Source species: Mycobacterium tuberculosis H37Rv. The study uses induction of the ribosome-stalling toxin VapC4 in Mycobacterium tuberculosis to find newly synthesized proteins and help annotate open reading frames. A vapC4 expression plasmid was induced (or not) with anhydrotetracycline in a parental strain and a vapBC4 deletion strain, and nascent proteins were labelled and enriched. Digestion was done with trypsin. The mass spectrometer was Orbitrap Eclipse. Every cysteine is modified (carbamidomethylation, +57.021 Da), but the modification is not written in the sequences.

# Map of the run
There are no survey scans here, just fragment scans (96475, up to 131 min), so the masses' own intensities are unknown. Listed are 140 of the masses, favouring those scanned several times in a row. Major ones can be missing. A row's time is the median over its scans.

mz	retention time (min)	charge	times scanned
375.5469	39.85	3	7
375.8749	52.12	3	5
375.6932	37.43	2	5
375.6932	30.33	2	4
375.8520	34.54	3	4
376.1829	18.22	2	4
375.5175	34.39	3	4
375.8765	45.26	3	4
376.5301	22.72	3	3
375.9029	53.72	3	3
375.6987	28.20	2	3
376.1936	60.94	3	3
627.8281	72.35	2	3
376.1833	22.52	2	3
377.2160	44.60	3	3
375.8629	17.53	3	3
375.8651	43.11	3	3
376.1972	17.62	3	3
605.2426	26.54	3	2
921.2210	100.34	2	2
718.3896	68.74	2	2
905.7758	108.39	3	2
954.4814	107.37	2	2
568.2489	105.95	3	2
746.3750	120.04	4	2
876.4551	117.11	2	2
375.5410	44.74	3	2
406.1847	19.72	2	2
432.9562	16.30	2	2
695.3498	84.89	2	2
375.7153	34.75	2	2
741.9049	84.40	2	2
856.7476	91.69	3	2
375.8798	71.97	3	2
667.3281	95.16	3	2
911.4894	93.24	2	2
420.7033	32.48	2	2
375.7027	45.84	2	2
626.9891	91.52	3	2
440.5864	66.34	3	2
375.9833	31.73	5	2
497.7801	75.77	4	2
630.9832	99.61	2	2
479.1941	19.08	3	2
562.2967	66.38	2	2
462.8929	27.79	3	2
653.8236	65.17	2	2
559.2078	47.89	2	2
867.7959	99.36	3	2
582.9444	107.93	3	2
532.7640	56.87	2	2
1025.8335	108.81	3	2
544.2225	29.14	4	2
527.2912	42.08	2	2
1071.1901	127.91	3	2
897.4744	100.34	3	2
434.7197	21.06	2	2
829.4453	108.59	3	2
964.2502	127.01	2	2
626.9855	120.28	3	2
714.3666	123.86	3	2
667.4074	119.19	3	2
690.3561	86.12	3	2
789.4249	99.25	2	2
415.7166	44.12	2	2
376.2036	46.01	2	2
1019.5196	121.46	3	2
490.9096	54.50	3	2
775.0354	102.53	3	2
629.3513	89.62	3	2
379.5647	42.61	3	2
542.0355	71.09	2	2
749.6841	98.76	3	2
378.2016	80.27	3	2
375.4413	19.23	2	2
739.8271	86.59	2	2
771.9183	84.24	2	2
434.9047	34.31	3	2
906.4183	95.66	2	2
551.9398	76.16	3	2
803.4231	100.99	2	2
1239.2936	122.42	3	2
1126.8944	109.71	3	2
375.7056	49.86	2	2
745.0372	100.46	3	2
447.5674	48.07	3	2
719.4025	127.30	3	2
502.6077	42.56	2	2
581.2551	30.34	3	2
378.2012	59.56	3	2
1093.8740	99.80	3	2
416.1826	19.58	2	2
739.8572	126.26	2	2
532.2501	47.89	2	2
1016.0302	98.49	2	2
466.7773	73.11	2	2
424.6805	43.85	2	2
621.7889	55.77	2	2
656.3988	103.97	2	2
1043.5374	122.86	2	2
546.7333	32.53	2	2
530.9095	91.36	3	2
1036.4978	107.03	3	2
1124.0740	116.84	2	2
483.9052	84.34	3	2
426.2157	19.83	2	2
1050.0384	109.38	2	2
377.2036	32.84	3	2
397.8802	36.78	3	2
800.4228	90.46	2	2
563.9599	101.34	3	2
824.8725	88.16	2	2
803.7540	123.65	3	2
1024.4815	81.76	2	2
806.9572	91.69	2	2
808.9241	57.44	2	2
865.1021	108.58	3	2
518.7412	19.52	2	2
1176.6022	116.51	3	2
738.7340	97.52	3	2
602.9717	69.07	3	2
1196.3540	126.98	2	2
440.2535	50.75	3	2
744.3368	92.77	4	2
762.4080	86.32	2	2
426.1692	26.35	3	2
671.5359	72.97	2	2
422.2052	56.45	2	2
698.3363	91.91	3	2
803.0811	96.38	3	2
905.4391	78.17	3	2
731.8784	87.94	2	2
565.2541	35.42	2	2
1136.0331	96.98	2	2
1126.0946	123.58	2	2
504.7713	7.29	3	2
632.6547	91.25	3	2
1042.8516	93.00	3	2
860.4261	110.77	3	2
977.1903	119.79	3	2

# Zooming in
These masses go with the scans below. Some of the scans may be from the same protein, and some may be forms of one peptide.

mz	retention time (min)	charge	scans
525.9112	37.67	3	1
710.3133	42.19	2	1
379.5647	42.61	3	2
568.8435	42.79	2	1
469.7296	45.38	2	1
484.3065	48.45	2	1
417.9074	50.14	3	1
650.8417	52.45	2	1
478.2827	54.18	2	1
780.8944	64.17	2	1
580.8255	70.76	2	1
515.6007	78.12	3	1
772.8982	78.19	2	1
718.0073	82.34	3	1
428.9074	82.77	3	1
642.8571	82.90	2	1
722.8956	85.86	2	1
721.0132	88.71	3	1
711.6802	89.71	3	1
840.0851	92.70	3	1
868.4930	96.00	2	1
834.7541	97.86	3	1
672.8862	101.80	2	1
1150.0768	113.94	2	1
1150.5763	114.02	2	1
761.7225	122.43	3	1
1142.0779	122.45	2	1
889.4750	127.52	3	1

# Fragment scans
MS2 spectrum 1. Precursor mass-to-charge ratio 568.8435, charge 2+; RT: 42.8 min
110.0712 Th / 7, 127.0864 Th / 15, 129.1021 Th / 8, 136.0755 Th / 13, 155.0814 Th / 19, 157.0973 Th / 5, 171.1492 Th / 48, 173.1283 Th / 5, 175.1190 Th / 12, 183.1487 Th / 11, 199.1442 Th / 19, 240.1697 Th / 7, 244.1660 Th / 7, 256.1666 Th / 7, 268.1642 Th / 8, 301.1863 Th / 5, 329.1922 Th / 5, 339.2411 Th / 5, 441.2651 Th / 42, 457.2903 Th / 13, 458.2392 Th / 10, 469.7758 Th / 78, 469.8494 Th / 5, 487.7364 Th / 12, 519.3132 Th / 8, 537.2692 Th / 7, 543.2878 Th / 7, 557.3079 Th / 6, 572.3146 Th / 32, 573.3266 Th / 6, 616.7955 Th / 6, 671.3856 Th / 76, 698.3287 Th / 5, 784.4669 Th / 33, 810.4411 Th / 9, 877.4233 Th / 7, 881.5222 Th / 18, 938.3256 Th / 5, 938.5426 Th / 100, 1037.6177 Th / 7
Peak annotations: 301.1863 y3 +PGK; 457.2903 y4 +R; 572.3146 y5 +D; 671.3856 y6 +V; 784.4669 y7 +I; 881.5222 y8 +P; 441.2651 y8²⁺; 938.5426 y9 +G; 469.7758 y9²⁺; 1037.6177 y10 +V; 519.3132 y10²⁺; 199.1442 b2 +VV; 256.1666 b3 +G; 129.1021 y1-H2O; 171.1492 a2; 127.0864 GP-CO internal; 155.0814 GP internal; 157.0973 VG internal; 268.1642 GPI internal
Leading candidate: VVGPIVDRPGK
Estimated confidence: near certain, 99%
Other possibilities: none close
Protein: Phosphoserine phosphatase SerB2 (serB2, O53289)

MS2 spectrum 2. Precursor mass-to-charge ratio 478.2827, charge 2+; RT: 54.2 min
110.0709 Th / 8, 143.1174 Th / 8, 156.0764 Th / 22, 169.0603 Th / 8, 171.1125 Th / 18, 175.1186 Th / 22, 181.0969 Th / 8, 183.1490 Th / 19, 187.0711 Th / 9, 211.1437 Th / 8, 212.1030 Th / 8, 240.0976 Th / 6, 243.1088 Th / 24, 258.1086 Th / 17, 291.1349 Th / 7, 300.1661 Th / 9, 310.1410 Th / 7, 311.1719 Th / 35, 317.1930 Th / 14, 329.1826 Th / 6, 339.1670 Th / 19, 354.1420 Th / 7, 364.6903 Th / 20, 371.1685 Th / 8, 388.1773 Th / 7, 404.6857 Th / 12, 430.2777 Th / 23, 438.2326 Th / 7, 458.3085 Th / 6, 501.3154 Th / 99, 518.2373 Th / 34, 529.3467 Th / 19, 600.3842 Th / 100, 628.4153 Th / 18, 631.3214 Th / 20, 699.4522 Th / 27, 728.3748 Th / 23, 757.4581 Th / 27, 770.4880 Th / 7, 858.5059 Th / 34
Peak annotations: 175.1186 y1 +R; 458.3085 y4 +AVI; 529.3467 y5 +A; 628.4153 y6 +V; 757.4581 y7 +E; 858.5059 y8 +T; 181.0969 b2-H2O; 310.1410 b3-H2O; 171.1125 a2
Leading candidate: PTEVAAVIR
Estimated confidence: very likely, 90%
Other possibilities: none close
Likely co-fragmented peptide: EGAVVALAAR/2 at m/z 478.78, with 187.0711 b2; 258.1086 b3; 317.1930 y3; 430.2777 y4; 501.3154 y5; 600.3842 y6; 699.4522 y7; 770.4880 y8

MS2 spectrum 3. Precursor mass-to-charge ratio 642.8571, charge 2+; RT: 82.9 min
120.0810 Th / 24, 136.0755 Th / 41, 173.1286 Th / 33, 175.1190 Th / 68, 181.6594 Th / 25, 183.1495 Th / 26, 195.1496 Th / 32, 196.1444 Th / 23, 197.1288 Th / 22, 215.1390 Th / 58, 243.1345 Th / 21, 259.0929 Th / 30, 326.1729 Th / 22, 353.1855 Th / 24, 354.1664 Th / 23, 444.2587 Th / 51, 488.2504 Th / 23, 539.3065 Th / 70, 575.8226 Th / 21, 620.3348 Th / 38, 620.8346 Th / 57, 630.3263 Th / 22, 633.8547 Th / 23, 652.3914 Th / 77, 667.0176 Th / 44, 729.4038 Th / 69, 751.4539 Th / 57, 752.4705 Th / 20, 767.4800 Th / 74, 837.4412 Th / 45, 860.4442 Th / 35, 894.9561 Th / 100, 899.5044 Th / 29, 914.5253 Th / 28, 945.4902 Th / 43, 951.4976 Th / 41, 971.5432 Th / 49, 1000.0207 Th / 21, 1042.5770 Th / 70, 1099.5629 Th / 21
Peak annotations: 175.1190 y1 +R; 539.3065 y5; 652.3914 y6 +L; 751.4539 y7 +V; 914.5253 y8 +Y; 971.5432 y9 +G; 1042.5770 y10 +A; 243.1345 b2 +EL; 353.1855 b4-H2O; 215.1390 a2; 633.8547 parent-H2O²⁺; 136.0755 imm. Y
Leading candidate: ELAGYVLGLGHR
Estimated confidence: near certain, 99%
Other possibilities: none close
Protein: HTH-type transcriptional regulator Rv3575c (Rv3575c, P96857)

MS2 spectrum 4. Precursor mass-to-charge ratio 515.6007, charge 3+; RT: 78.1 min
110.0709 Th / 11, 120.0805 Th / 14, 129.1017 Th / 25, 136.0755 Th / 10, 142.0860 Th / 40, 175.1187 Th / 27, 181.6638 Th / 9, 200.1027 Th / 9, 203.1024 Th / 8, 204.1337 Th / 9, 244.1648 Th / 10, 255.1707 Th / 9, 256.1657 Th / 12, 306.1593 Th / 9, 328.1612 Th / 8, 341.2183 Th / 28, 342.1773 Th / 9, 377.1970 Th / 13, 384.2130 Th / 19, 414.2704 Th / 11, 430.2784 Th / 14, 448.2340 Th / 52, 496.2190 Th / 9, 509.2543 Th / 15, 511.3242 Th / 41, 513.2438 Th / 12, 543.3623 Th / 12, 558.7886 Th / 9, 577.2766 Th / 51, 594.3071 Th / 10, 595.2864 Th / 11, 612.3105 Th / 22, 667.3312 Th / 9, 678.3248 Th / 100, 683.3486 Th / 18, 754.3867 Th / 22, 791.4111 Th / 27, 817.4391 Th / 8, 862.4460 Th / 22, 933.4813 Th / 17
Peak annotations: 175.1187 y1 +R; 306.1593 y2 +M; 377.1970 y3 +A; 448.2340 y4 +A; 577.2766 y5 +E; 678.3248 y6 +T; 791.4111 y7 +I; 862.4460 y8 +A; 933.4813 y9 +A; 200.1027 b3 +AGA; 328.1612 b4 +Q; 513.2438 b6 +GQ; 612.3105 b7 +V; 683.3486 b8 +A; 754.3867 b9 +A; 496.2190 b6-NH3; 595.2864 b7-NH3; 256.1657 AAI internal
Leading candidate: AGAQGQVAAITEAAMR
Estimated confidence: near certain, 99%
Other possibilities: none close
Protein: Phosphoserine phosphatase SerB2 (serB2, O53289)

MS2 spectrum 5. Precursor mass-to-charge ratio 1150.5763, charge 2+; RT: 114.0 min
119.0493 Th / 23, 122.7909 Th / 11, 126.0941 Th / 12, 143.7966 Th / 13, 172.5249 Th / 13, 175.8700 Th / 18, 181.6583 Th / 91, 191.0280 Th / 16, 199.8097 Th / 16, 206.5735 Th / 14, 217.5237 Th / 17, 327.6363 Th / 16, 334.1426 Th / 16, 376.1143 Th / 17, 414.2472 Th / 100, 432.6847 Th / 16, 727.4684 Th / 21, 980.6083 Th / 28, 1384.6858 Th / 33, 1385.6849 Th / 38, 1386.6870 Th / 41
Peak annotations: 414.2472 y4; 1384.6858 y12; 1385.6849 y12+i; 1386.6870 y12+2i
Leading candidate: AGAVGLVM[Oxidation]AEPLTYFFSDPAAR picked at isotope +1
Estimated confidence: toss-up, 60%
Other possibilities: none close
Protein: HTH-type transcriptional regulator Rv3575c (Rv3575c, P96857), if the peptide is right

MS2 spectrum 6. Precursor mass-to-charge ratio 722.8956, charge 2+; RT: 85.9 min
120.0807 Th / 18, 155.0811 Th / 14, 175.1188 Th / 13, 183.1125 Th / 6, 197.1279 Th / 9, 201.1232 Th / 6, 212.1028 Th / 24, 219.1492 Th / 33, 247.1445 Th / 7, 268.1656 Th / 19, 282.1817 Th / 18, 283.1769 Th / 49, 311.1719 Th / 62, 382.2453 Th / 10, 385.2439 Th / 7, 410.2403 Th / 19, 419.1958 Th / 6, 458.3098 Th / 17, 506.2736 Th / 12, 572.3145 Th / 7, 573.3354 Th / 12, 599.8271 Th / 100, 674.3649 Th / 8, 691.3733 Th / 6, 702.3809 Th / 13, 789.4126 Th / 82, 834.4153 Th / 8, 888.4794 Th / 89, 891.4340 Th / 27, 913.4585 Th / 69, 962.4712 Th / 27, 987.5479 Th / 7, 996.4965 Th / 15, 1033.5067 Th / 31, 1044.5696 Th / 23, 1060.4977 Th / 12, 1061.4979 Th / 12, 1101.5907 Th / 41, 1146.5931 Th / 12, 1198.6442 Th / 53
Peak annotations: 175.1188 y1 +R; 458.3098 y4 +VLA; 573.3354 y5 +D; 702.3809 y6 +E; 789.4126 y7 +S; 888.4794 y8 +V; 987.5479 y9 +V; 1044.5696 y10 +G; 1101.5907 y11 +G; 1198.6442 y12 +P; 599.8271 y12²⁺; 247.1445 b2 +FV; 219.1492 a2; 155.0811 PG internal; 197.1279 VP internal; 212.1028 PGG internal; 311.1719 VPGG internal; 410.2403 PGGVV internal; 120.0807 imm. F
Leading candidate: FVPGGVVSEDVLAR
Estimated confidence: near certain, 99%
Other possibilities: none close
Protein: 5,6-dimethylbenzimidazole synthase (bluB, A0A0U0QGN8)
Likely co-fragmented peptide: VTVIAAGFDVSGPGR/2 at m/z 723.39, with 201.1232 b2; 572.3145 y6; 834.4153 y8; 891.4340 y9; 962.4712 y10; 1033.5067 y11; 1146.5931 y12

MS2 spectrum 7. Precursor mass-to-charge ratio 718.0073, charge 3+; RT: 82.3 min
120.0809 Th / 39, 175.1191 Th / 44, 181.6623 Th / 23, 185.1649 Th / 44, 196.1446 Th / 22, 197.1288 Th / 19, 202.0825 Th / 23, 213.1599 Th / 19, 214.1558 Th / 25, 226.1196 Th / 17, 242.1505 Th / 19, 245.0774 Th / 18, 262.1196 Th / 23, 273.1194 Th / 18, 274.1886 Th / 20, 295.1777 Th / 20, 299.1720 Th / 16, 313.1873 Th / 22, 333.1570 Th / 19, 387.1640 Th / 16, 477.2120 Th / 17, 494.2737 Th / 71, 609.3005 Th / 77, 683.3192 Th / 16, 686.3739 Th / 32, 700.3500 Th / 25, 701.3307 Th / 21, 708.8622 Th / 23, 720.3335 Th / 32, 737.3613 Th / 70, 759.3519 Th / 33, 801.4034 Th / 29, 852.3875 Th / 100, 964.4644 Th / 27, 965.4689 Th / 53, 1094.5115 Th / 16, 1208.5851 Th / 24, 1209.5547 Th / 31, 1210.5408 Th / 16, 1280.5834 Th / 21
Peak annotations: none
Leading candidate: not identified

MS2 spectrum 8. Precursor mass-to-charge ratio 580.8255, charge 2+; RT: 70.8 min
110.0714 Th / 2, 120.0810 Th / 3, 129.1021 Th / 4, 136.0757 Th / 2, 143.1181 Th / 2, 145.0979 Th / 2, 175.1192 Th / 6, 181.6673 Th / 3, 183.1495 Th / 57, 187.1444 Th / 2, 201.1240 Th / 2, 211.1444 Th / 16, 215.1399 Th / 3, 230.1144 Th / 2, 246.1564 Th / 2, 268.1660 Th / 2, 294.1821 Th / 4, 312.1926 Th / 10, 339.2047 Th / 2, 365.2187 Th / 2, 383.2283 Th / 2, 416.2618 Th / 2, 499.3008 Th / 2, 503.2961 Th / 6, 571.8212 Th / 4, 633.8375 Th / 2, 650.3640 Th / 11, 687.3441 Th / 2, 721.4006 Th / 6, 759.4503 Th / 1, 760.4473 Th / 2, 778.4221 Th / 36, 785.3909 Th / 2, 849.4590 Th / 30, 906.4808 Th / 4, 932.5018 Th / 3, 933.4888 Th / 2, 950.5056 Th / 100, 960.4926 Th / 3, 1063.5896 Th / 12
Peak annotations: 175.1192 y1 +R; 246.1564 y2 +A; 416.2618 y4 +AV; 503.2961 y5 +S; 650.3640 y6 +F; 721.4006 y7 +A; 778.4221 y8 +G; 849.4590 y9 +A; 950.5056 y10 +T; 1063.5896 y11 +I; 211.1444 b2 +PI; 312.1926 b3 +T; 383.2283 b4 +A; 932.5018 y10-H2O; 933.4888 y10-NH3; 294.1821 b3-H2O; 365.2187 b4-H2O; 183.1495 a2; 571.8212 parent-H2O²⁺; 187.1444 IT-CO internal; 215.1399 IT internal; 230.1144 TAG internal; 120.0810 imm. F
Leading candidate: PITAGAFSAVAR
Estimated confidence: near certain, 99%
Other possibilities: none close
Protein: Phosphoserine phosphatase SerB2 (serB2, O53289)

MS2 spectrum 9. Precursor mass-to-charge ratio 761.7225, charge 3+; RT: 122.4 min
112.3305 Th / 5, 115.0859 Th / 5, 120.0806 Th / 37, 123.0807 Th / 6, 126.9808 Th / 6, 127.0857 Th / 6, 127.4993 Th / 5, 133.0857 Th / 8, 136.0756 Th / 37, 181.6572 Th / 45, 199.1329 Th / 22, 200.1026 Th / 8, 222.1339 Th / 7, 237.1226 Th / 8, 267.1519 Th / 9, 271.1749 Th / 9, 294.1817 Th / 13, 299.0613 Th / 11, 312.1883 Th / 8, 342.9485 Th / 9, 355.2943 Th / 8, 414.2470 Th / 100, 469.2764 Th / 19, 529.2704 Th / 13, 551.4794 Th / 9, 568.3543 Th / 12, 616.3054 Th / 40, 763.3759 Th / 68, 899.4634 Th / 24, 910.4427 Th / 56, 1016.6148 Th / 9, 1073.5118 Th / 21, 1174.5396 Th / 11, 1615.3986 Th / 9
Peak annotations: 414.2470 y4; 529.2704 y5 +D; 616.3054 y6 +S; 763.3759 y7 +F; 910.4427 y8 +F; 1073.5118 y9 +Y; 1174.5396 y10 +T; 200.1026 b3 +AGA; 469.2764 b6 +VGL; 568.3543 b7 +V; 899.4634 b10 +MAE; 120.0806 imm. F; 136.0756 imm. Y
Leading candidate: AGAVGLVMAEPLTYFFSDPAAR
Estimated confidence: near certain, 99%
Other possibilities: none close
Protein: HTH-type transcriptional regulator Rv3575c (Rv3575c, P96857)

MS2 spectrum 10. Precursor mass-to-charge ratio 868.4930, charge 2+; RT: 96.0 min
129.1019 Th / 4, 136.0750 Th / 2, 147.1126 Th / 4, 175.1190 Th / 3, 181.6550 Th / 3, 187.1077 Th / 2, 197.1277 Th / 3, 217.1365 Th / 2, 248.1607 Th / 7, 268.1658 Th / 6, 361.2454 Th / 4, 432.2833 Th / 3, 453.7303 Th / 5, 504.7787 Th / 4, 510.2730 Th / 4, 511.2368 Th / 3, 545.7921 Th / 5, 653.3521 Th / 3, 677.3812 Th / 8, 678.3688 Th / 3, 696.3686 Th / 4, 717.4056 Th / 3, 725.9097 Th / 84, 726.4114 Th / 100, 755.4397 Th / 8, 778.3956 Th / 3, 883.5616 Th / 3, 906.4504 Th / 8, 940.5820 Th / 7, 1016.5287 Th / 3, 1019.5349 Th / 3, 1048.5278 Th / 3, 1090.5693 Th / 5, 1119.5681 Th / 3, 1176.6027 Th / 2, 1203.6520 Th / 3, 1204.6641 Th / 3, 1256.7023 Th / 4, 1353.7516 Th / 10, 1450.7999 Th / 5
Peak annotations: 147.1126 y1 +K; 248.1607 y2 +T; 361.2454 y3 +L; 432.2833 y4 +A; 883.5616 y8; 940.5820 y9 +G; 1256.7023 y12 +GCV; 1353.7516 y13 +P; 677.3812 y13²⁺; 1450.7999 y14 +P; 725.9097 y14²⁺; 187.1077 b2 +VS; 129.1019 y1-H2O; 268.1658 b3-H2O; 778.3956 b8-H2O; 197.1277 VP internal; 511.2368 PPGCV internal; 726.4114 y14²⁺+i
Leading candidate: VSVPPGCVGPLQIALTK
Estimated confidence: near certain, 99%
Other possibilities: none close
Protein: Phosphoserine phosphatase SerB2 (serB2, O53289)

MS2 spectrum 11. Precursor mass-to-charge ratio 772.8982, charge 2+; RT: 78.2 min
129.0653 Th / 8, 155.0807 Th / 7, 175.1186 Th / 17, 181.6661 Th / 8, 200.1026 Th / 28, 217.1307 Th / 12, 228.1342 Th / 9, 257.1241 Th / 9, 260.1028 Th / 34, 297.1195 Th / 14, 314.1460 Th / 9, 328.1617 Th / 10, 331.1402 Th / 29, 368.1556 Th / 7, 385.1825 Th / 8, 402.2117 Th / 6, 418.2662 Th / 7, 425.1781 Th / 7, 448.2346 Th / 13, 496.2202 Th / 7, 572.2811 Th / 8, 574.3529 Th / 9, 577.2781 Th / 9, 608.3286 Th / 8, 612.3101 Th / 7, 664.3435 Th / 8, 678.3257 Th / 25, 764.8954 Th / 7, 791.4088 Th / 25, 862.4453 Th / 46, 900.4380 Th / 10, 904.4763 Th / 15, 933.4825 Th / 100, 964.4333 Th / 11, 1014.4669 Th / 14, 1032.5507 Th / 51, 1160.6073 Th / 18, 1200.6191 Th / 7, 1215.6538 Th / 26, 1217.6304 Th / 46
Same neutral mass as scan 4, in a different charge state and at about the same time. Shared peaks include scan 4's b7, y1, y4, y5, y6, y7, y8 and y9.
Peak annotations: 175.1186 y1 +R; 448.2346 y4 +AAM; 577.2781 y5 +E; 678.3257 y6 +T; 791.4088 y7 +I; 862.4453 y8 +A; 933.4825 y9 +A; 1032.5507 y10 +V; 1160.6073 y11 +Q; 1217.6304 y12 +G; 129.0653 b2 +AG; 200.1026 b3 +A; 328.1617 b4 +Q; 385.1825 b5 +G; 612.3101 b7 +QV; 664.3435 y13-H2O²⁺; 368.1556 b5-NH3; 496.2202 b6-NH3; 228.1342 QV internal; 257.1241 GAQ internal; 314.1460 QGQ internal
Leading candidate: AGAQGQVAAITEAAMR
Estimated confidence: near certain, 99%
Other possibilities: none close
Protein: Phosphoserine phosphatase SerB2 (serB2, O53289)

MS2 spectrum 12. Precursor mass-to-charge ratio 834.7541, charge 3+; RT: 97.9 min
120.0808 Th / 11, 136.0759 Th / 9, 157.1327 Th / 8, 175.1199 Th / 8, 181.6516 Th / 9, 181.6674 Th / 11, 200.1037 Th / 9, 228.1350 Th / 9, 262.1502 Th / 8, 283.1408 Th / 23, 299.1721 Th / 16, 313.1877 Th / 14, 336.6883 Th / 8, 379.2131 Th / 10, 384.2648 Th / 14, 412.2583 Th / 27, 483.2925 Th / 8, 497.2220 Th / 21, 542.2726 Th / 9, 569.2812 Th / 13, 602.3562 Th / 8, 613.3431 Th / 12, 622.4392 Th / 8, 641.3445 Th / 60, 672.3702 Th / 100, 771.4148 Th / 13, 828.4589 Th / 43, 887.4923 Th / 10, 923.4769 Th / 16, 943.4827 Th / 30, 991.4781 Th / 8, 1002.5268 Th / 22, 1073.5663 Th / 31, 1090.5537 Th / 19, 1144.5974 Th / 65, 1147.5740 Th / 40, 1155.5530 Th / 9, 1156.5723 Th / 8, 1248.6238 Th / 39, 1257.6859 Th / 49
Peak annotations: 175.1199 y1 +R; 262.1502 y2 +S; 672.3702 y6; 336.6883 y6²⁺; 828.4589 y8 +GV; 943.4827 y9 +D; 1090.5537 y10 +F; 1147.5740 y11 +G; 1248.6238 y12 +T; 379.2131 b4; 542.2726 b5 +Y; 641.3445 b6 +V; 923.4769 b9 +PGQ; 1155.5530 b11 +MT; 569.2812 b11-H2O²⁺; 613.3431 a6; 283.1408 PGQ internal; 120.0808 imm. F; 136.0759 imm. Y
Leading candidate: AHGIYVPGQMTVTGFDGVPEALSR
Estimated confidence: near certain, 99%
Other possibilities: none close
Protein: HTH-type transcriptional regulator Rv3575c (Rv3575c, P96857)

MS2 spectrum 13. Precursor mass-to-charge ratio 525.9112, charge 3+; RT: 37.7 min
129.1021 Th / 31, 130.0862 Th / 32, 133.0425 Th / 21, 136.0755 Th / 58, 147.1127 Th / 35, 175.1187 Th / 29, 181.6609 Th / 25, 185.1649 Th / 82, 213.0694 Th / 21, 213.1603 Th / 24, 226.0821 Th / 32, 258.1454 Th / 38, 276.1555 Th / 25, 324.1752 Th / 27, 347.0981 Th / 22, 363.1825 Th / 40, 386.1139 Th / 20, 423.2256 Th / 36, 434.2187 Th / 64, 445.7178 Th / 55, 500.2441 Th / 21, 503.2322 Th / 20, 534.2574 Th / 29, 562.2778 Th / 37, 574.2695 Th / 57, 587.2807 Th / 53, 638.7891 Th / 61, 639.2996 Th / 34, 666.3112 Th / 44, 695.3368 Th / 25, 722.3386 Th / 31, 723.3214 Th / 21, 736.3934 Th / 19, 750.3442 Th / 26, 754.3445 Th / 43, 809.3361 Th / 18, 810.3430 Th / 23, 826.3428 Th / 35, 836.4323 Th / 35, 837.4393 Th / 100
Peak annotations: 175.1187 y1 +R; 324.1752 y5²⁺; 445.7178 y8²⁺ +AGD; 503.2322 y9²⁺ +D; 574.2695 y11²⁺ +AA; 638.7891 y12²⁺ +E; 695.3368 y13²⁺ +I; 500.2441 b5; 133.0425 imm. C(cam)
Leading candidate: GEIEAADAGDCGVRR
Estimated confidence: near certain, 99%
Other possibilities: none close
Protein: Phosphoserine phosphatase SerB2 (serB2, O53289)

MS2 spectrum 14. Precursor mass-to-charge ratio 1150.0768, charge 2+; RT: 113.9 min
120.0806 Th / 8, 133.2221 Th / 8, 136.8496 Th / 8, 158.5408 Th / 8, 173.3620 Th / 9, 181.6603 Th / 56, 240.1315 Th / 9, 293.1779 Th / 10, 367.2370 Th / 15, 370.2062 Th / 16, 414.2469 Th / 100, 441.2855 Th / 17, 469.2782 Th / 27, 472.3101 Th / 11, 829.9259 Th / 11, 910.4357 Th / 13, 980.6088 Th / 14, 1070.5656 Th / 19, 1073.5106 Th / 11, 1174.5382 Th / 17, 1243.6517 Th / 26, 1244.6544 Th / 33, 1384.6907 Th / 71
Compared with scan 9, the neutral mass is about 15.99 Da heavier. The peaks in common include scan 9's b6, y4, y8, y9 and y10.
Peak annotations: 414.2469 y4; 910.4357 y8; 1073.5106 y9 +Y; 1174.5382 y10 +T; 1384.6907 y12 +PL; 469.2782 b6; 441.2855 a6; 120.0806 imm. F
Leading candidate: AGAVGLVM[Oxidation]AEPLTYFFSDPAAR
Estimated confidence: very likely, 90%
Other possibilities: none close
Protein: HTH-type transcriptional regulator Rv3575c (Rv3575c, P96857)

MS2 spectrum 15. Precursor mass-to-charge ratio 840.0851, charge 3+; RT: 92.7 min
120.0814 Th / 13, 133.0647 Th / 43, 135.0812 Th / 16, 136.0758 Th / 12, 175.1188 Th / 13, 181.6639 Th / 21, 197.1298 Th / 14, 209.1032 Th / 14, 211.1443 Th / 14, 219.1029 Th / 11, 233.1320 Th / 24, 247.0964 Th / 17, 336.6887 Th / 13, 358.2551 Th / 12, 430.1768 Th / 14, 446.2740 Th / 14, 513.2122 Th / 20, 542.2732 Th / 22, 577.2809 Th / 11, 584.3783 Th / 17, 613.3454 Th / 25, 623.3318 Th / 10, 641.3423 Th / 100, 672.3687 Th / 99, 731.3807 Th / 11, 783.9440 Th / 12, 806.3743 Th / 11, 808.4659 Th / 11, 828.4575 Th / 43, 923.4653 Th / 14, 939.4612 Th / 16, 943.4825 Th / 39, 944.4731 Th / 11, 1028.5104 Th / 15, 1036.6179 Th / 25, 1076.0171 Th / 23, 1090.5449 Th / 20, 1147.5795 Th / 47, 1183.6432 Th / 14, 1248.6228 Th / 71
Against scan 12, this peptide measures about 15.99 Da heavier. Shared peaks include scan 12's y1, y6, y6²⁺, y8, y9, y10, y11 and y12.
Peak annotations: 175.1188 y1 +R; 446.2740 y4 +ALS; 672.3687 y6 +PE; 336.6887 y6²⁺; 828.4575 y8 +GV; 943.4825 y9 +D; 1090.5449 y10 +F; 1147.5795 y11 +G; 1248.6228 y12 +T; 939.4612 y18²⁺; 209.1032 b2 +AH; 542.2732 b5 +GIY; 641.3423 b6 +V; 923.4653 b9 +PGQ; 623.3318 b6-H2O; 577.2809 b11-H2O²⁺; 613.3454 a6; 197.1298 VP internal; 430.1768 PGQM[Oxidation] internal; 120.0814 imm. F; 136.0758 imm. Y
Leading candidate: AHGIYVPGQM[Oxidation]TVTGFDGVPEALSR
Estimated confidence: near certain, 99%
Other possibilities: none close
Protein: HTH-type transcriptional regulator Rv3575c (Rv3575c, P96857)

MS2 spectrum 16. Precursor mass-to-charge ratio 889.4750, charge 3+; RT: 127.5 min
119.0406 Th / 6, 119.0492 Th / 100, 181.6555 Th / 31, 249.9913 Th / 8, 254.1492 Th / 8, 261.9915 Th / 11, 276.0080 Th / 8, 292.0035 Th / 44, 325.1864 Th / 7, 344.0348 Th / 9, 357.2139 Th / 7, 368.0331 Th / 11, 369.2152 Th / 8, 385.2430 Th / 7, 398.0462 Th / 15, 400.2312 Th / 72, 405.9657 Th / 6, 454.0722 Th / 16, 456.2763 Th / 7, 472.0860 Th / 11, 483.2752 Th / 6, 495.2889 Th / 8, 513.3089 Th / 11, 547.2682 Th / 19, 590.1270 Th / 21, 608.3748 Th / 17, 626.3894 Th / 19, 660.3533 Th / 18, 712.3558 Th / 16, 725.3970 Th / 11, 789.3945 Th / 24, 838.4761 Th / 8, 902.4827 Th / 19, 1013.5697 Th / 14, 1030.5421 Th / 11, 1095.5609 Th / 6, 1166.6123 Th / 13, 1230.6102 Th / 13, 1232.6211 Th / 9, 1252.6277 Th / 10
Peak annotations: 400.2312 y4; 547.2682 y5 +M[Oxidation]; 660.3533 y6 +L; 789.3945 y7 +E; 902.4827 y8 +L; 1030.5421 y9 +Q; 1230.6102 y11 +AE; 385.2430 b4; 456.2763 b5 +A; 513.3089 b6 +G; 626.3894 b7 +L; 725.3970 y7-CH4SO; 838.4761 y8-CH4SO; 254.1492 b3-H2O; 495.2889 b6-H2O; 608.3748 b7-H2O; 357.2139 ATLA internal; 369.2152 PATV internal
Leading candidate: VATLAGLPATVIDDVAEQLELM[Oxidation]PGAR
Estimated confidence: very likely, 90%
Other possibilities: none close
Protein: Phosphoserine phosphatase SerB2 (serB2, O53289)

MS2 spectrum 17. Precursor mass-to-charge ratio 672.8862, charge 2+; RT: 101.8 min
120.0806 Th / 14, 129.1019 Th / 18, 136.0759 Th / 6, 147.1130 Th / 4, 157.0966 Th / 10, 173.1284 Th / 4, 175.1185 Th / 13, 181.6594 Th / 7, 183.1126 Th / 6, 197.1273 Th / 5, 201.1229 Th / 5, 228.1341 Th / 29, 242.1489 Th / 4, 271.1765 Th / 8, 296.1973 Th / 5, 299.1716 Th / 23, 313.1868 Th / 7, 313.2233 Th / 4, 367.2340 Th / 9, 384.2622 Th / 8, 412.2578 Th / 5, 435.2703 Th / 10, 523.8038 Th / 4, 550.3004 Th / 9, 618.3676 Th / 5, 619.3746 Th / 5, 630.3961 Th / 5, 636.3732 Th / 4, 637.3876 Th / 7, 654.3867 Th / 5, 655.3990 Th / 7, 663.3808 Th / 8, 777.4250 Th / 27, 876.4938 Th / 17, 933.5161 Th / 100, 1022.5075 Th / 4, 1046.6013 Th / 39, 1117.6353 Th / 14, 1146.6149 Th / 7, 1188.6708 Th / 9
Peak annotations: 175.1185 y1 +R; 435.2703 y3 +FI; 550.3004 y4 +D; 663.3808 y5 +I; 777.4250 y6 +N; 876.4938 y7 +V; 933.5161 y8 +G; 1046.6013 y9 +L; 523.8038 y9²⁺; 1117.6353 y10 +A; 1188.6708 y11 +A; 157.0966 b2 +GV; 228.1341 b3 +A; 299.1716 b4 +A; 412.2578 b5 +L; 271.1765 y2-NH3; 129.1019 a2; 384.2622 a5; 242.1489 VAA internal; 313.1868 AALG internal; 120.0806 imm. F
Leading candidate: GVAALGVNIDFIR
Estimated confidence: near certain, 99%
Other possibilities: none close
Protein: Phosphoserine phosphatase SerB2 (serB2, O53289)

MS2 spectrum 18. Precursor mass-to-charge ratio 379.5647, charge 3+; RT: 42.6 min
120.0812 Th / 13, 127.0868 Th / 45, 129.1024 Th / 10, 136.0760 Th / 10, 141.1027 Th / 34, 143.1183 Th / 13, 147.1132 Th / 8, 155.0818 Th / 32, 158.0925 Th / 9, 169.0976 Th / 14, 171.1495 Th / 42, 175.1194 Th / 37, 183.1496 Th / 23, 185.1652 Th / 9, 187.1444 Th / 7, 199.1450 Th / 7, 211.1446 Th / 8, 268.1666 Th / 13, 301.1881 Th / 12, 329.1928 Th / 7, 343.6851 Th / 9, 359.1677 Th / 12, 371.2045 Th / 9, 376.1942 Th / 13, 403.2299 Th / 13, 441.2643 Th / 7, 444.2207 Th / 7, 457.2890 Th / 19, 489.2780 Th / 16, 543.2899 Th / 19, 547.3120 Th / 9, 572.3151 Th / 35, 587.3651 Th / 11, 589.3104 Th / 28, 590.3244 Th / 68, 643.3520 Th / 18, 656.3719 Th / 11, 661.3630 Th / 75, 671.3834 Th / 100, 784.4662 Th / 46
The same neutral mass as scan 1, in a different charge state and at about the same time. The peaks in common include scan 1's b2, y3, y4, y5, y6, y7 and y8²⁺.
Peak annotations: 147.1132 y1 +K; 301.1881 y3 +PG; 457.2890 y4 +R; 572.3151 y5 +D; 671.3834 y6 +V; 784.4662 y7 +I; 441.2643 y8²⁺ +P; 199.1450 b2 +VV; 129.1024 y1-H2O; 171.1495 a2; 268.1666 GPI internal; 371.2045 VDR internal
Leading candidate: VVGPIVDRPGK
Estimated confidence: near certain, 99%
Other possibilities: none close
Protein: Phosphoserine phosphatase SerB2 (serB2, O53289)

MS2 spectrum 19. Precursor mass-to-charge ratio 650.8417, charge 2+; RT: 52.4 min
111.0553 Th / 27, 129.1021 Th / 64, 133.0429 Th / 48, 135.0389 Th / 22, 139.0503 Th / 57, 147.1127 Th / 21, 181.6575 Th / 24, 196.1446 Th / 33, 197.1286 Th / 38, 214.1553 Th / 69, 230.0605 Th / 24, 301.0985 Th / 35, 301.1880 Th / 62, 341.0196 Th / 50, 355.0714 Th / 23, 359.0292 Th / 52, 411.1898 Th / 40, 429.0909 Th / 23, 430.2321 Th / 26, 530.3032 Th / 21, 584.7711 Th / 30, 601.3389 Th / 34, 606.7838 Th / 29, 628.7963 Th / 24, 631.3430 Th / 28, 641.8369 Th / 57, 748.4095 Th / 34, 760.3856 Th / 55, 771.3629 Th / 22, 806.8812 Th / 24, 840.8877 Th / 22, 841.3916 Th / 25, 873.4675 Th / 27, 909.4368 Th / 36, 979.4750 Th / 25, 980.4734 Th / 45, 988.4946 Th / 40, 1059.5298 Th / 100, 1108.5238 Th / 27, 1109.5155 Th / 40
Peak annotations: 147.1127 y1 +K; 631.3430 y5; 760.3856 y6 +E; 873.4675 y7 +L; 988.4946 y8 +D; 1059.5298 y9 +A; 129.1021 y1-H2O; 411.1898 b4-NH3; 909.4368 b8-H2O; 214.1553 a2; 641.8369 parent-H2O²⁺
Leading candidate: QIADLEEQQVK
Estimated confidence: near certain, 99%
Other possibilities: none close
Protein: Possible conserved membrane protein (Rv1024, P96376)

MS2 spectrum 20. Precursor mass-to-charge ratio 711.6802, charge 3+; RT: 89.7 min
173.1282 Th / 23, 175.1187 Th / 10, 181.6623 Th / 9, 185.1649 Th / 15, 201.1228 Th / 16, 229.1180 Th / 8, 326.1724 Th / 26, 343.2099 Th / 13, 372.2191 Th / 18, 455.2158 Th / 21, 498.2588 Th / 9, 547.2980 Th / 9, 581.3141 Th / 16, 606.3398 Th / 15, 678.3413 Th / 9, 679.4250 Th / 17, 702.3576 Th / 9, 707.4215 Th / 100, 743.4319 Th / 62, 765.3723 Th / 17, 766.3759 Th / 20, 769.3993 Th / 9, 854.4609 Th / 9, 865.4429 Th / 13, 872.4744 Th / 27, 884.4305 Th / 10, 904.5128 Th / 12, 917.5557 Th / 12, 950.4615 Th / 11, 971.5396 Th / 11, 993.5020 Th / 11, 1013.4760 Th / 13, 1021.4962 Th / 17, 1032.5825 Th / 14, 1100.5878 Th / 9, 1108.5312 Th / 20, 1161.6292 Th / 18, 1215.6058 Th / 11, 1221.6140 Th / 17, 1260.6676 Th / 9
Peak annotations: 175.1187 y1 +R; 606.3398 y5; 769.3993 y6 +Y; 884.4305 y7 +D; 1013.4760 y8 +E; 950.4615 b9; 1021.4962 b10 +A; 993.5020 a10
Leading candidate: VAAEEHVDVAVEDYGLAW[Trp->Kynurenin]R
Estimated confidence: long shot, 35%
Other possibilities: none close
Protein: Phosphoserine phosphatase SerB2 (serB2, O53289), if the peptide is right

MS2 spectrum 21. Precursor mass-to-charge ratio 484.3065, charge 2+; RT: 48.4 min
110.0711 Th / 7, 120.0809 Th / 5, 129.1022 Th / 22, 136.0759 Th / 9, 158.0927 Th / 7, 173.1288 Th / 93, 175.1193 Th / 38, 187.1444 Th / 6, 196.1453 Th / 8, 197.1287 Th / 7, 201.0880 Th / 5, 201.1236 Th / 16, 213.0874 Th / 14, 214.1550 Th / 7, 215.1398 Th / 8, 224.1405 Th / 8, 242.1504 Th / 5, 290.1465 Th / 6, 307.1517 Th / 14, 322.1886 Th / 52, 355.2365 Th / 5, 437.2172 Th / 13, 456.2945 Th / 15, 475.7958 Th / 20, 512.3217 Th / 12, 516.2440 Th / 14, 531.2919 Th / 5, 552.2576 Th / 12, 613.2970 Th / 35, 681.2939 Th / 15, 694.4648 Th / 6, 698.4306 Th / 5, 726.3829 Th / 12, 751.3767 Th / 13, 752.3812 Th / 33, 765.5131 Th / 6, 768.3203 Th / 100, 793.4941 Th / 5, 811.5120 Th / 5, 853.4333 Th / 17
Peak annotations: 175.1193 y1 +R; 456.2945 y4 +PLA; 698.4306 y6 +IE; 811.5120 y7 +I; 512.3217 b4; 793.4941 b7 +PLA; 158.0927 y1-NH3; 475.7958 parent-NH3²⁺
Leading candidate: RIIEPLAR
Estimated confidence: near certain, 99%
Other possibilities: none close
Protein: Phosphoserine phosphatase SerB2 (serB2, O53289)

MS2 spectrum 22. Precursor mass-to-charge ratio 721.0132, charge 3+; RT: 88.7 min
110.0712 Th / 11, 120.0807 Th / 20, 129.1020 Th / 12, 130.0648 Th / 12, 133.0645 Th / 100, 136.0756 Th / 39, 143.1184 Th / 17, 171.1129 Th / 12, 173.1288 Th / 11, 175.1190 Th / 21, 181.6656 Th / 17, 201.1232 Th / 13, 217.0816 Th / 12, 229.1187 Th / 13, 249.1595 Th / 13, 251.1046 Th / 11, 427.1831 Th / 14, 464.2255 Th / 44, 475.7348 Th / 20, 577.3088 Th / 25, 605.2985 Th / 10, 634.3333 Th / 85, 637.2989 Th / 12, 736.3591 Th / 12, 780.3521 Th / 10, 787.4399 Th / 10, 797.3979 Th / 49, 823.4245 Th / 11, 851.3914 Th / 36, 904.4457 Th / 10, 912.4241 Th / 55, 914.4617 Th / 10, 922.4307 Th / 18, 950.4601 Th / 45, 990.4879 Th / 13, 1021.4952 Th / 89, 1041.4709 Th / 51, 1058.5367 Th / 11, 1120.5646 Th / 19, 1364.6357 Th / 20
Peak annotations: 175.1190 y1 +R; 464.2255 y3 +AW[Dioxidation]; 577.3088 y4 +L; 634.3333 y5 +G; 797.3979 y6 +Y; 912.4241 y7 +D; 1041.4709 y8 +E; 171.1129 b2 +VA; 637.2989 b6; 736.3591 b7 +V; 851.3914 b8 +D; 950.4601 b9 +V; 475.7348 b9²⁺; 1021.4952 b10 +A; 1120.5646 b11 +V; 1364.6357 b13 +ED; 143.1184 a2; 201.1232 VE-CO internal; 229.1187 VE internal; 110.0712 imm. H; 136.0756 imm. Y
Leading candidate: VAAEEHVDVAVEDYGLAW[Dioxidation]R
Estimated confidence: very likely, 90%
Other possibilities: none close
Protein: Phosphoserine phosphatase SerB2 (serB2, O53289)

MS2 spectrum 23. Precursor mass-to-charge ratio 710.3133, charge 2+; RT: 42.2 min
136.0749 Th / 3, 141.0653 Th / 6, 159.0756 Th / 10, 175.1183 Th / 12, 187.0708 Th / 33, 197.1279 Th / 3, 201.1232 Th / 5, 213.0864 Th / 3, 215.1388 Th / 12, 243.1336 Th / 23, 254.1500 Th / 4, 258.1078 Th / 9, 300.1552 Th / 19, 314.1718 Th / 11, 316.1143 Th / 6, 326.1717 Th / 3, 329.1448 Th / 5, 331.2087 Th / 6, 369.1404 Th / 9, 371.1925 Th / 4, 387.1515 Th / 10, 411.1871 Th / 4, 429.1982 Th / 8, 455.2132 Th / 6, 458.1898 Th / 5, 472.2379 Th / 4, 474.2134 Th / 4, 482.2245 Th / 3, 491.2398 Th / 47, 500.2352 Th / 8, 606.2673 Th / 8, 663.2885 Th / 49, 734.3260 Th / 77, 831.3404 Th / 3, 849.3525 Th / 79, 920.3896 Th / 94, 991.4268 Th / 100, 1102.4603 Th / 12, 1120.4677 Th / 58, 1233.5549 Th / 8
Peak annotations: 175.1183 y1 +R; 331.2087 y3 +GV; 491.2398 y4 +C; 606.2673 y5 +D; 663.2885 y6 +G; 734.3260 y7 +A; 849.3525 y8 +D; 920.3896 y9 +A; 991.4268 y10 +A; 1120.4677 y11 +E; 1233.5549 y12 +I; 187.0708 b2 +GE; 300.1552 b3 +I; 429.1982 b4 +E; 500.2352 b5 +A; 474.2134 y4-NH3; 831.3404 y8-H2O; 1102.4603 y11-H2O; 411.1871 b4-H2O; 482.2245 b5-H2O; 159.0756 a2; 472.2379 a5; 215.1388 EI-CO internal; 243.1336 EI internal; 258.1078 AAD internal; 314.1718 IEA internal; 329.1448 AADA internal; 387.1515 EAAD internal
Leading candidate: GEIEAADAGDCGVR
Estimated confidence: near certain, 99%
Other possibilities: none close
Protein: Phosphoserine phosphatase SerB2 (serB2, O53289)

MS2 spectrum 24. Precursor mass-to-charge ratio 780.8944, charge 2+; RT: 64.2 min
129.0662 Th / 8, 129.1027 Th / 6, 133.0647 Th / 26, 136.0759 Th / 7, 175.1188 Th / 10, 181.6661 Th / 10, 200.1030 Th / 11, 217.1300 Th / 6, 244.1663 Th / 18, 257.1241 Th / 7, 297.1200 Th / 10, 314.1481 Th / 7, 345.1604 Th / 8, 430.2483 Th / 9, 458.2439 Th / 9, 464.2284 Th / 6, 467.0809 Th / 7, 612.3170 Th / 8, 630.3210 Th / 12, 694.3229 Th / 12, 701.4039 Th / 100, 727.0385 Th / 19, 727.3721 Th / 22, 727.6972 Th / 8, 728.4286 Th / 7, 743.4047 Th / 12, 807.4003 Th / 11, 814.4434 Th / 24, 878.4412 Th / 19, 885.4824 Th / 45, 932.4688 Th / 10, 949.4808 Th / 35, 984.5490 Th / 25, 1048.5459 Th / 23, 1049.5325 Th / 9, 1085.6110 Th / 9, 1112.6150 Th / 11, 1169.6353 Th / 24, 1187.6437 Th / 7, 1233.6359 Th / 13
Relative to scan 11, the neutral mass is about 15.99 Da heavier. Recurring here: that scan's b2, b3, b7 and y1. Moved by the same mass: that scan's y4 to 464.2284, y6 to 694.3229, y7 to 807.4003, y8 to 878.4412, y9 to 949.4808.
Peak annotations: 175.1188 y1 +R; 464.2284 y4 +AAM[Oxidation]; 694.3229 y6 +TE; 807.4003 y7 +I; 878.4412 y8 +A; 949.4808 y9 +A; 1048.5459 y10 +V; 1233.6359 y12 +GQ; 129.0662 b2 +AG; 200.1030 b3 +A; 612.3170 b7; 630.3210 y6-CH4SO; 743.4047 y7-CH4SO; 814.4434 y8-CH4SO; 885.4824 y9-CH4SO; 984.5490 y10-CH4SO; 1169.6353 y12-CH4SO; 257.1241 GAQ internal; 314.1481 QGQ internal
Leading candidate: AGAQGQVAAITEAAM[Oxidation]R
Estimated confidence: near certain, 99%
Other possibilities: none close
Protein: Phosphoserine phosphatase SerB2 (serB2, O53289)

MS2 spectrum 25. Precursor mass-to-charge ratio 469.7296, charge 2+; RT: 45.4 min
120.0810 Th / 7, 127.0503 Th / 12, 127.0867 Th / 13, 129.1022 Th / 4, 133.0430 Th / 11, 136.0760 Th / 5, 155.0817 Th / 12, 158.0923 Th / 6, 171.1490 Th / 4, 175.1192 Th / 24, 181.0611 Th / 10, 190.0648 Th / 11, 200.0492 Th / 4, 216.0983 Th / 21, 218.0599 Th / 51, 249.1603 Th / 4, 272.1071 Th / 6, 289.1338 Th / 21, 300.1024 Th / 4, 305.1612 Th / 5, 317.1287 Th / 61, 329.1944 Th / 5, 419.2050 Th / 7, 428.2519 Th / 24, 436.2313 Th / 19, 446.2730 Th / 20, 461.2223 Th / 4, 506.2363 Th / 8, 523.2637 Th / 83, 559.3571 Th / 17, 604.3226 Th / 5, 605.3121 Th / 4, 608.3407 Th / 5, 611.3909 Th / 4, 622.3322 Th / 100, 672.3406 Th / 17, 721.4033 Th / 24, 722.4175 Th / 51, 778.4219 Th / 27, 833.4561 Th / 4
Peak annotations: 175.1192 y1 +R; 436.2313 y4 +GGF; 523.2637 y5 +S; 622.3322 y6 +V; 721.4033 y7 +V; 778.4219 y8 +G; 218.0599 b2 +CG; 317.1287 b3 +V; 158.0923 y1-NH3; 305.1612 y2-NH3; 419.2050 y4-NH3; 506.2363 y5-NH3; 604.3226 y6-H2O; 200.0492 b2-H2O; 133.0430 a1; 190.0648 a2; 289.1338 a3; 120.0810 imm. F
Leading candidate: CGVVSGGFR
Estimated confidence: near certain, 99%
Other possibilities: none close
Protein: Phosphoserine phosphatase SerB2 (serB2, O53289)

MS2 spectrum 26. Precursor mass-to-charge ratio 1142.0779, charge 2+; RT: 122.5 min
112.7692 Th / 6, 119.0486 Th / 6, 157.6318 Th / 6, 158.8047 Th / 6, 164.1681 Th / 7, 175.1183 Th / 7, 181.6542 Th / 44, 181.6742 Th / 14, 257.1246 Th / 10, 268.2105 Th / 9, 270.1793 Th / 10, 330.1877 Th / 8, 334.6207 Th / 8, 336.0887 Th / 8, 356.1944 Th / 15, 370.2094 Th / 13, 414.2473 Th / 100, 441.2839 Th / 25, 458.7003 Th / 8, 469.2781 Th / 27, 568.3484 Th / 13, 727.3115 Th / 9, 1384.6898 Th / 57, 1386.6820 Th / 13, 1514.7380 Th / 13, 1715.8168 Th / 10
Same neutral mass as scan 9, at another charge and at about the same time. Recurring here: that scan's b6, b7 and y4.
Peak annotations: 175.1183 y1 +R; 414.2473 y4 +PAA; 1384.6898 y12; 1715.8168 y15 +MAE; 356.1944 b5; 469.2781 b6 +L; 568.3484 b7 +V; 441.2839 a6
Leading candidate: AGAVGLVMAEPLTYFFSDPAAR
Estimated confidence: very likely, 90%
Other possibilities: none close
Protein: HTH-type transcriptional regulator Rv3575c (Rv3575c, P96857)

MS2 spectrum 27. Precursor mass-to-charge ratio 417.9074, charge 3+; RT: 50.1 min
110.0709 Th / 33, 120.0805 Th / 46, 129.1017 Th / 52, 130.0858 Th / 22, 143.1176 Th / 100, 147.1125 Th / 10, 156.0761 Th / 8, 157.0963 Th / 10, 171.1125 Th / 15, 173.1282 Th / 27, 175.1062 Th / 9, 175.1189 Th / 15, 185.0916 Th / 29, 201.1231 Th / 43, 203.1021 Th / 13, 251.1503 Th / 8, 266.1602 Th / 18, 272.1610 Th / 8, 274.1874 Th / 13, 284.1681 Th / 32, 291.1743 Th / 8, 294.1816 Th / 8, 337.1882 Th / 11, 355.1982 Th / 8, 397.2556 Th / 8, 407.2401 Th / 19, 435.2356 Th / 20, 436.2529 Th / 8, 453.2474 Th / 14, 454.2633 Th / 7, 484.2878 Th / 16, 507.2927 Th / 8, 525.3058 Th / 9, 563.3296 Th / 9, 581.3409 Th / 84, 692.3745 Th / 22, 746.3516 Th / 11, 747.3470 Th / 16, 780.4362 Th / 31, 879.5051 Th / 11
Peak annotations: 147.1125 y1 +K; 284.1681 y2 +H; 397.2556 y3 +L; 484.2878 y4 +S; 581.3409 y5 +P; 291.1743 y5²⁺; 780.4362 y7 +AQ; 879.5051 y8 +V; 171.1125 b2 +GL; 272.1610 b3 +T; 129.1017 y1-H2O; 130.0858 y1-NH3; 266.1602 y2-H2O; 563.3296 y5-H2O; 692.3745 y6-NH3; 454.2633 b5-H2O; 525.3058 b6-H2O; 143.1176 a2; 157.0963 PS-CO internal; 173.1282 TV-CO internal; 175.1062 TT-CO internal; 185.0916 PS internal; 201.1231 TV internal; 203.1021 TT internal; 251.1503 LH internal; 435.2356 PSLH internal; 110.0709 imm. H
Leading candidate: GLTTVAQPSLHK
Estimated confidence: near certain, 99%
Other possibilities: none close
Protein: HTH-type transcriptional regulator Rv3575c (Rv3575c, P96857)

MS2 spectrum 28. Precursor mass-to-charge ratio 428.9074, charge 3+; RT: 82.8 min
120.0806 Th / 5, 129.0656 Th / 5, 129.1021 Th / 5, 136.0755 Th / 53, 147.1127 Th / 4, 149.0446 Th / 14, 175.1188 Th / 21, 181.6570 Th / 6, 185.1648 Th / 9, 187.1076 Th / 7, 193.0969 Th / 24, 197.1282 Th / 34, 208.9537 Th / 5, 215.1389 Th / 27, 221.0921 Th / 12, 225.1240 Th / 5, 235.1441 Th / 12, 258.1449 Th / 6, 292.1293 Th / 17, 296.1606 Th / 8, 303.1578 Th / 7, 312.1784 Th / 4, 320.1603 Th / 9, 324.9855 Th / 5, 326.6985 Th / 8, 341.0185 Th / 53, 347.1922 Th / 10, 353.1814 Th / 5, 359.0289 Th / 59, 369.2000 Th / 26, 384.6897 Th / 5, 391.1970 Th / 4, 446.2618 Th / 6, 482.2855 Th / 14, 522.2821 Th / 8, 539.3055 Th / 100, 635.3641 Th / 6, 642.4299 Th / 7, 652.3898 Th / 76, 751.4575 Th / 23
Same neutral mass as scan 3, at another charge and at about the same time. Shared peaks include scan 3's y1, y5, y6 and y7.
Peak annotations: 175.1188 y1 +R; 312.1784 y2 +H; 369.2000 y3 +G; 482.2855 y4 +L; 539.3055 y5 +G; 652.3898 y6 +L; 326.6985 y6²⁺; 751.4575 y7 +V; 522.2821 y5-NH3; 635.3641 y6-NH3; 225.1240 b2-H2O; 296.1606 b3-H2O; 353.1814 b4-H2O; 215.1389 a2; 129.0656 AG internal; 193.0969 GY-CO internal; 221.0921 GY internal; 292.1293 AGY internal; 320.1603 GYV internal; 391.1970 AGYV internal; 136.0755 imm. Y
Leading candidate: ELAGYVLGLGHR
Estimated confidence: near certain, 99%
Other possibilities: none close
Protein: HTH-type transcriptional regulator Rv3575c (Rv3575c, P96857)

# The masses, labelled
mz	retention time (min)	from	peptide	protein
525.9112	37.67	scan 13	GEIEAADAGDCGVRR	serB2
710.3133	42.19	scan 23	GEIEAADAGDCGVR	serB2
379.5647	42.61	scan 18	VVGPIVDRPGK	serB2
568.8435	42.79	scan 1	VVGPIVDRPGK	serB2
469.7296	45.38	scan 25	CGVVSGGFR	serB2
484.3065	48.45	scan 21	RIIEPLAR	serB2
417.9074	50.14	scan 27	GLTTVAQPSLHK	Rv3575c
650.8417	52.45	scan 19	QIADLEEQQVK	Possible conserved membrane protein (P96376)
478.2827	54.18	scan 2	PTEVAAVIR	-
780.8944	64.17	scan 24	AGAQGQVAAITEAAM[Oxidation]R	serB2
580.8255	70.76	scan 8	PITAGAFSAVAR	serB2
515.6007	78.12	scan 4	AGAQGQVAAITEAAMR	serB2
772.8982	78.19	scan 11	AGAQGQVAAITEAAMR	serB2
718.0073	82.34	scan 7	unlabelled	-
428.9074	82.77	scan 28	ELAGYVLGLGHR	Rv3575c
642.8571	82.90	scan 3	ELAGYVLGLGHR	Rv3575c
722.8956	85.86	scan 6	FVPGGVVSEDVLAR	bluB
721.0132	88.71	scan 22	VAAEEHVDVAVEDYGLAW[Dioxidation]R	serB2
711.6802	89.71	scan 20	VAAEEHVDVAVEDYGLAW[Trp->Kynurenin]R (only a guess)	serB2, if the peptide is right
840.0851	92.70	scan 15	AHGIYVPGQM[Oxidation]TVTGFDGVPEALSR	Rv3575c
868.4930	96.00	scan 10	VSVPPGCVGPLQIALTK	serB2
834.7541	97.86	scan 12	AHGIYVPGQMTVTGFDGVPEALSR	Rv3575c
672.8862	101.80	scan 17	GVAALGVNIDFIR	serB2
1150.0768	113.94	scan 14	AGAVGLVM[Oxidation]AEPLTYFFSDPAAR	Rv3575c
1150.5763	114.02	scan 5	AGAVGLVM[Oxidation]AEPLTYFFSDPAAR picked at isotope +1 (uncertain)	Rv3575c, if the peptide is right
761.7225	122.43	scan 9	AGAVGLVMAEPLTYFFSDPAAR	Rv3575c
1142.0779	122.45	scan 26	AGAVGLVMAEPLTYFFSDPAAR	Rv3575c
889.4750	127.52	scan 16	VATLAGLPATVIDDVAEQLELM[Oxidation]PGAR	serB2

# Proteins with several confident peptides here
- Scans 1, 4, 8, 10, 11, 13, 16, 17, 18, 21, 22, 23, 24 and 25: 11 peptides of Phosphoserine phosphatase SerB2 (serB2, O53289). These scans cover residues 104-128, 142-177, 203-218, 231-256, 269-285, 308-318 and 389-403 of its 409 residues. Scan 20 may belong here too.
- Scans 3, 9, 12, 14, 15, 26, 27 and 28: 4 peptides of HTH-type transcriptional regulator Rv3575c (Rv3575c, P96857). These scans cover residues 67-88, 178-189 and 288-323 of its 359 residues. Scan 5 may belong here too.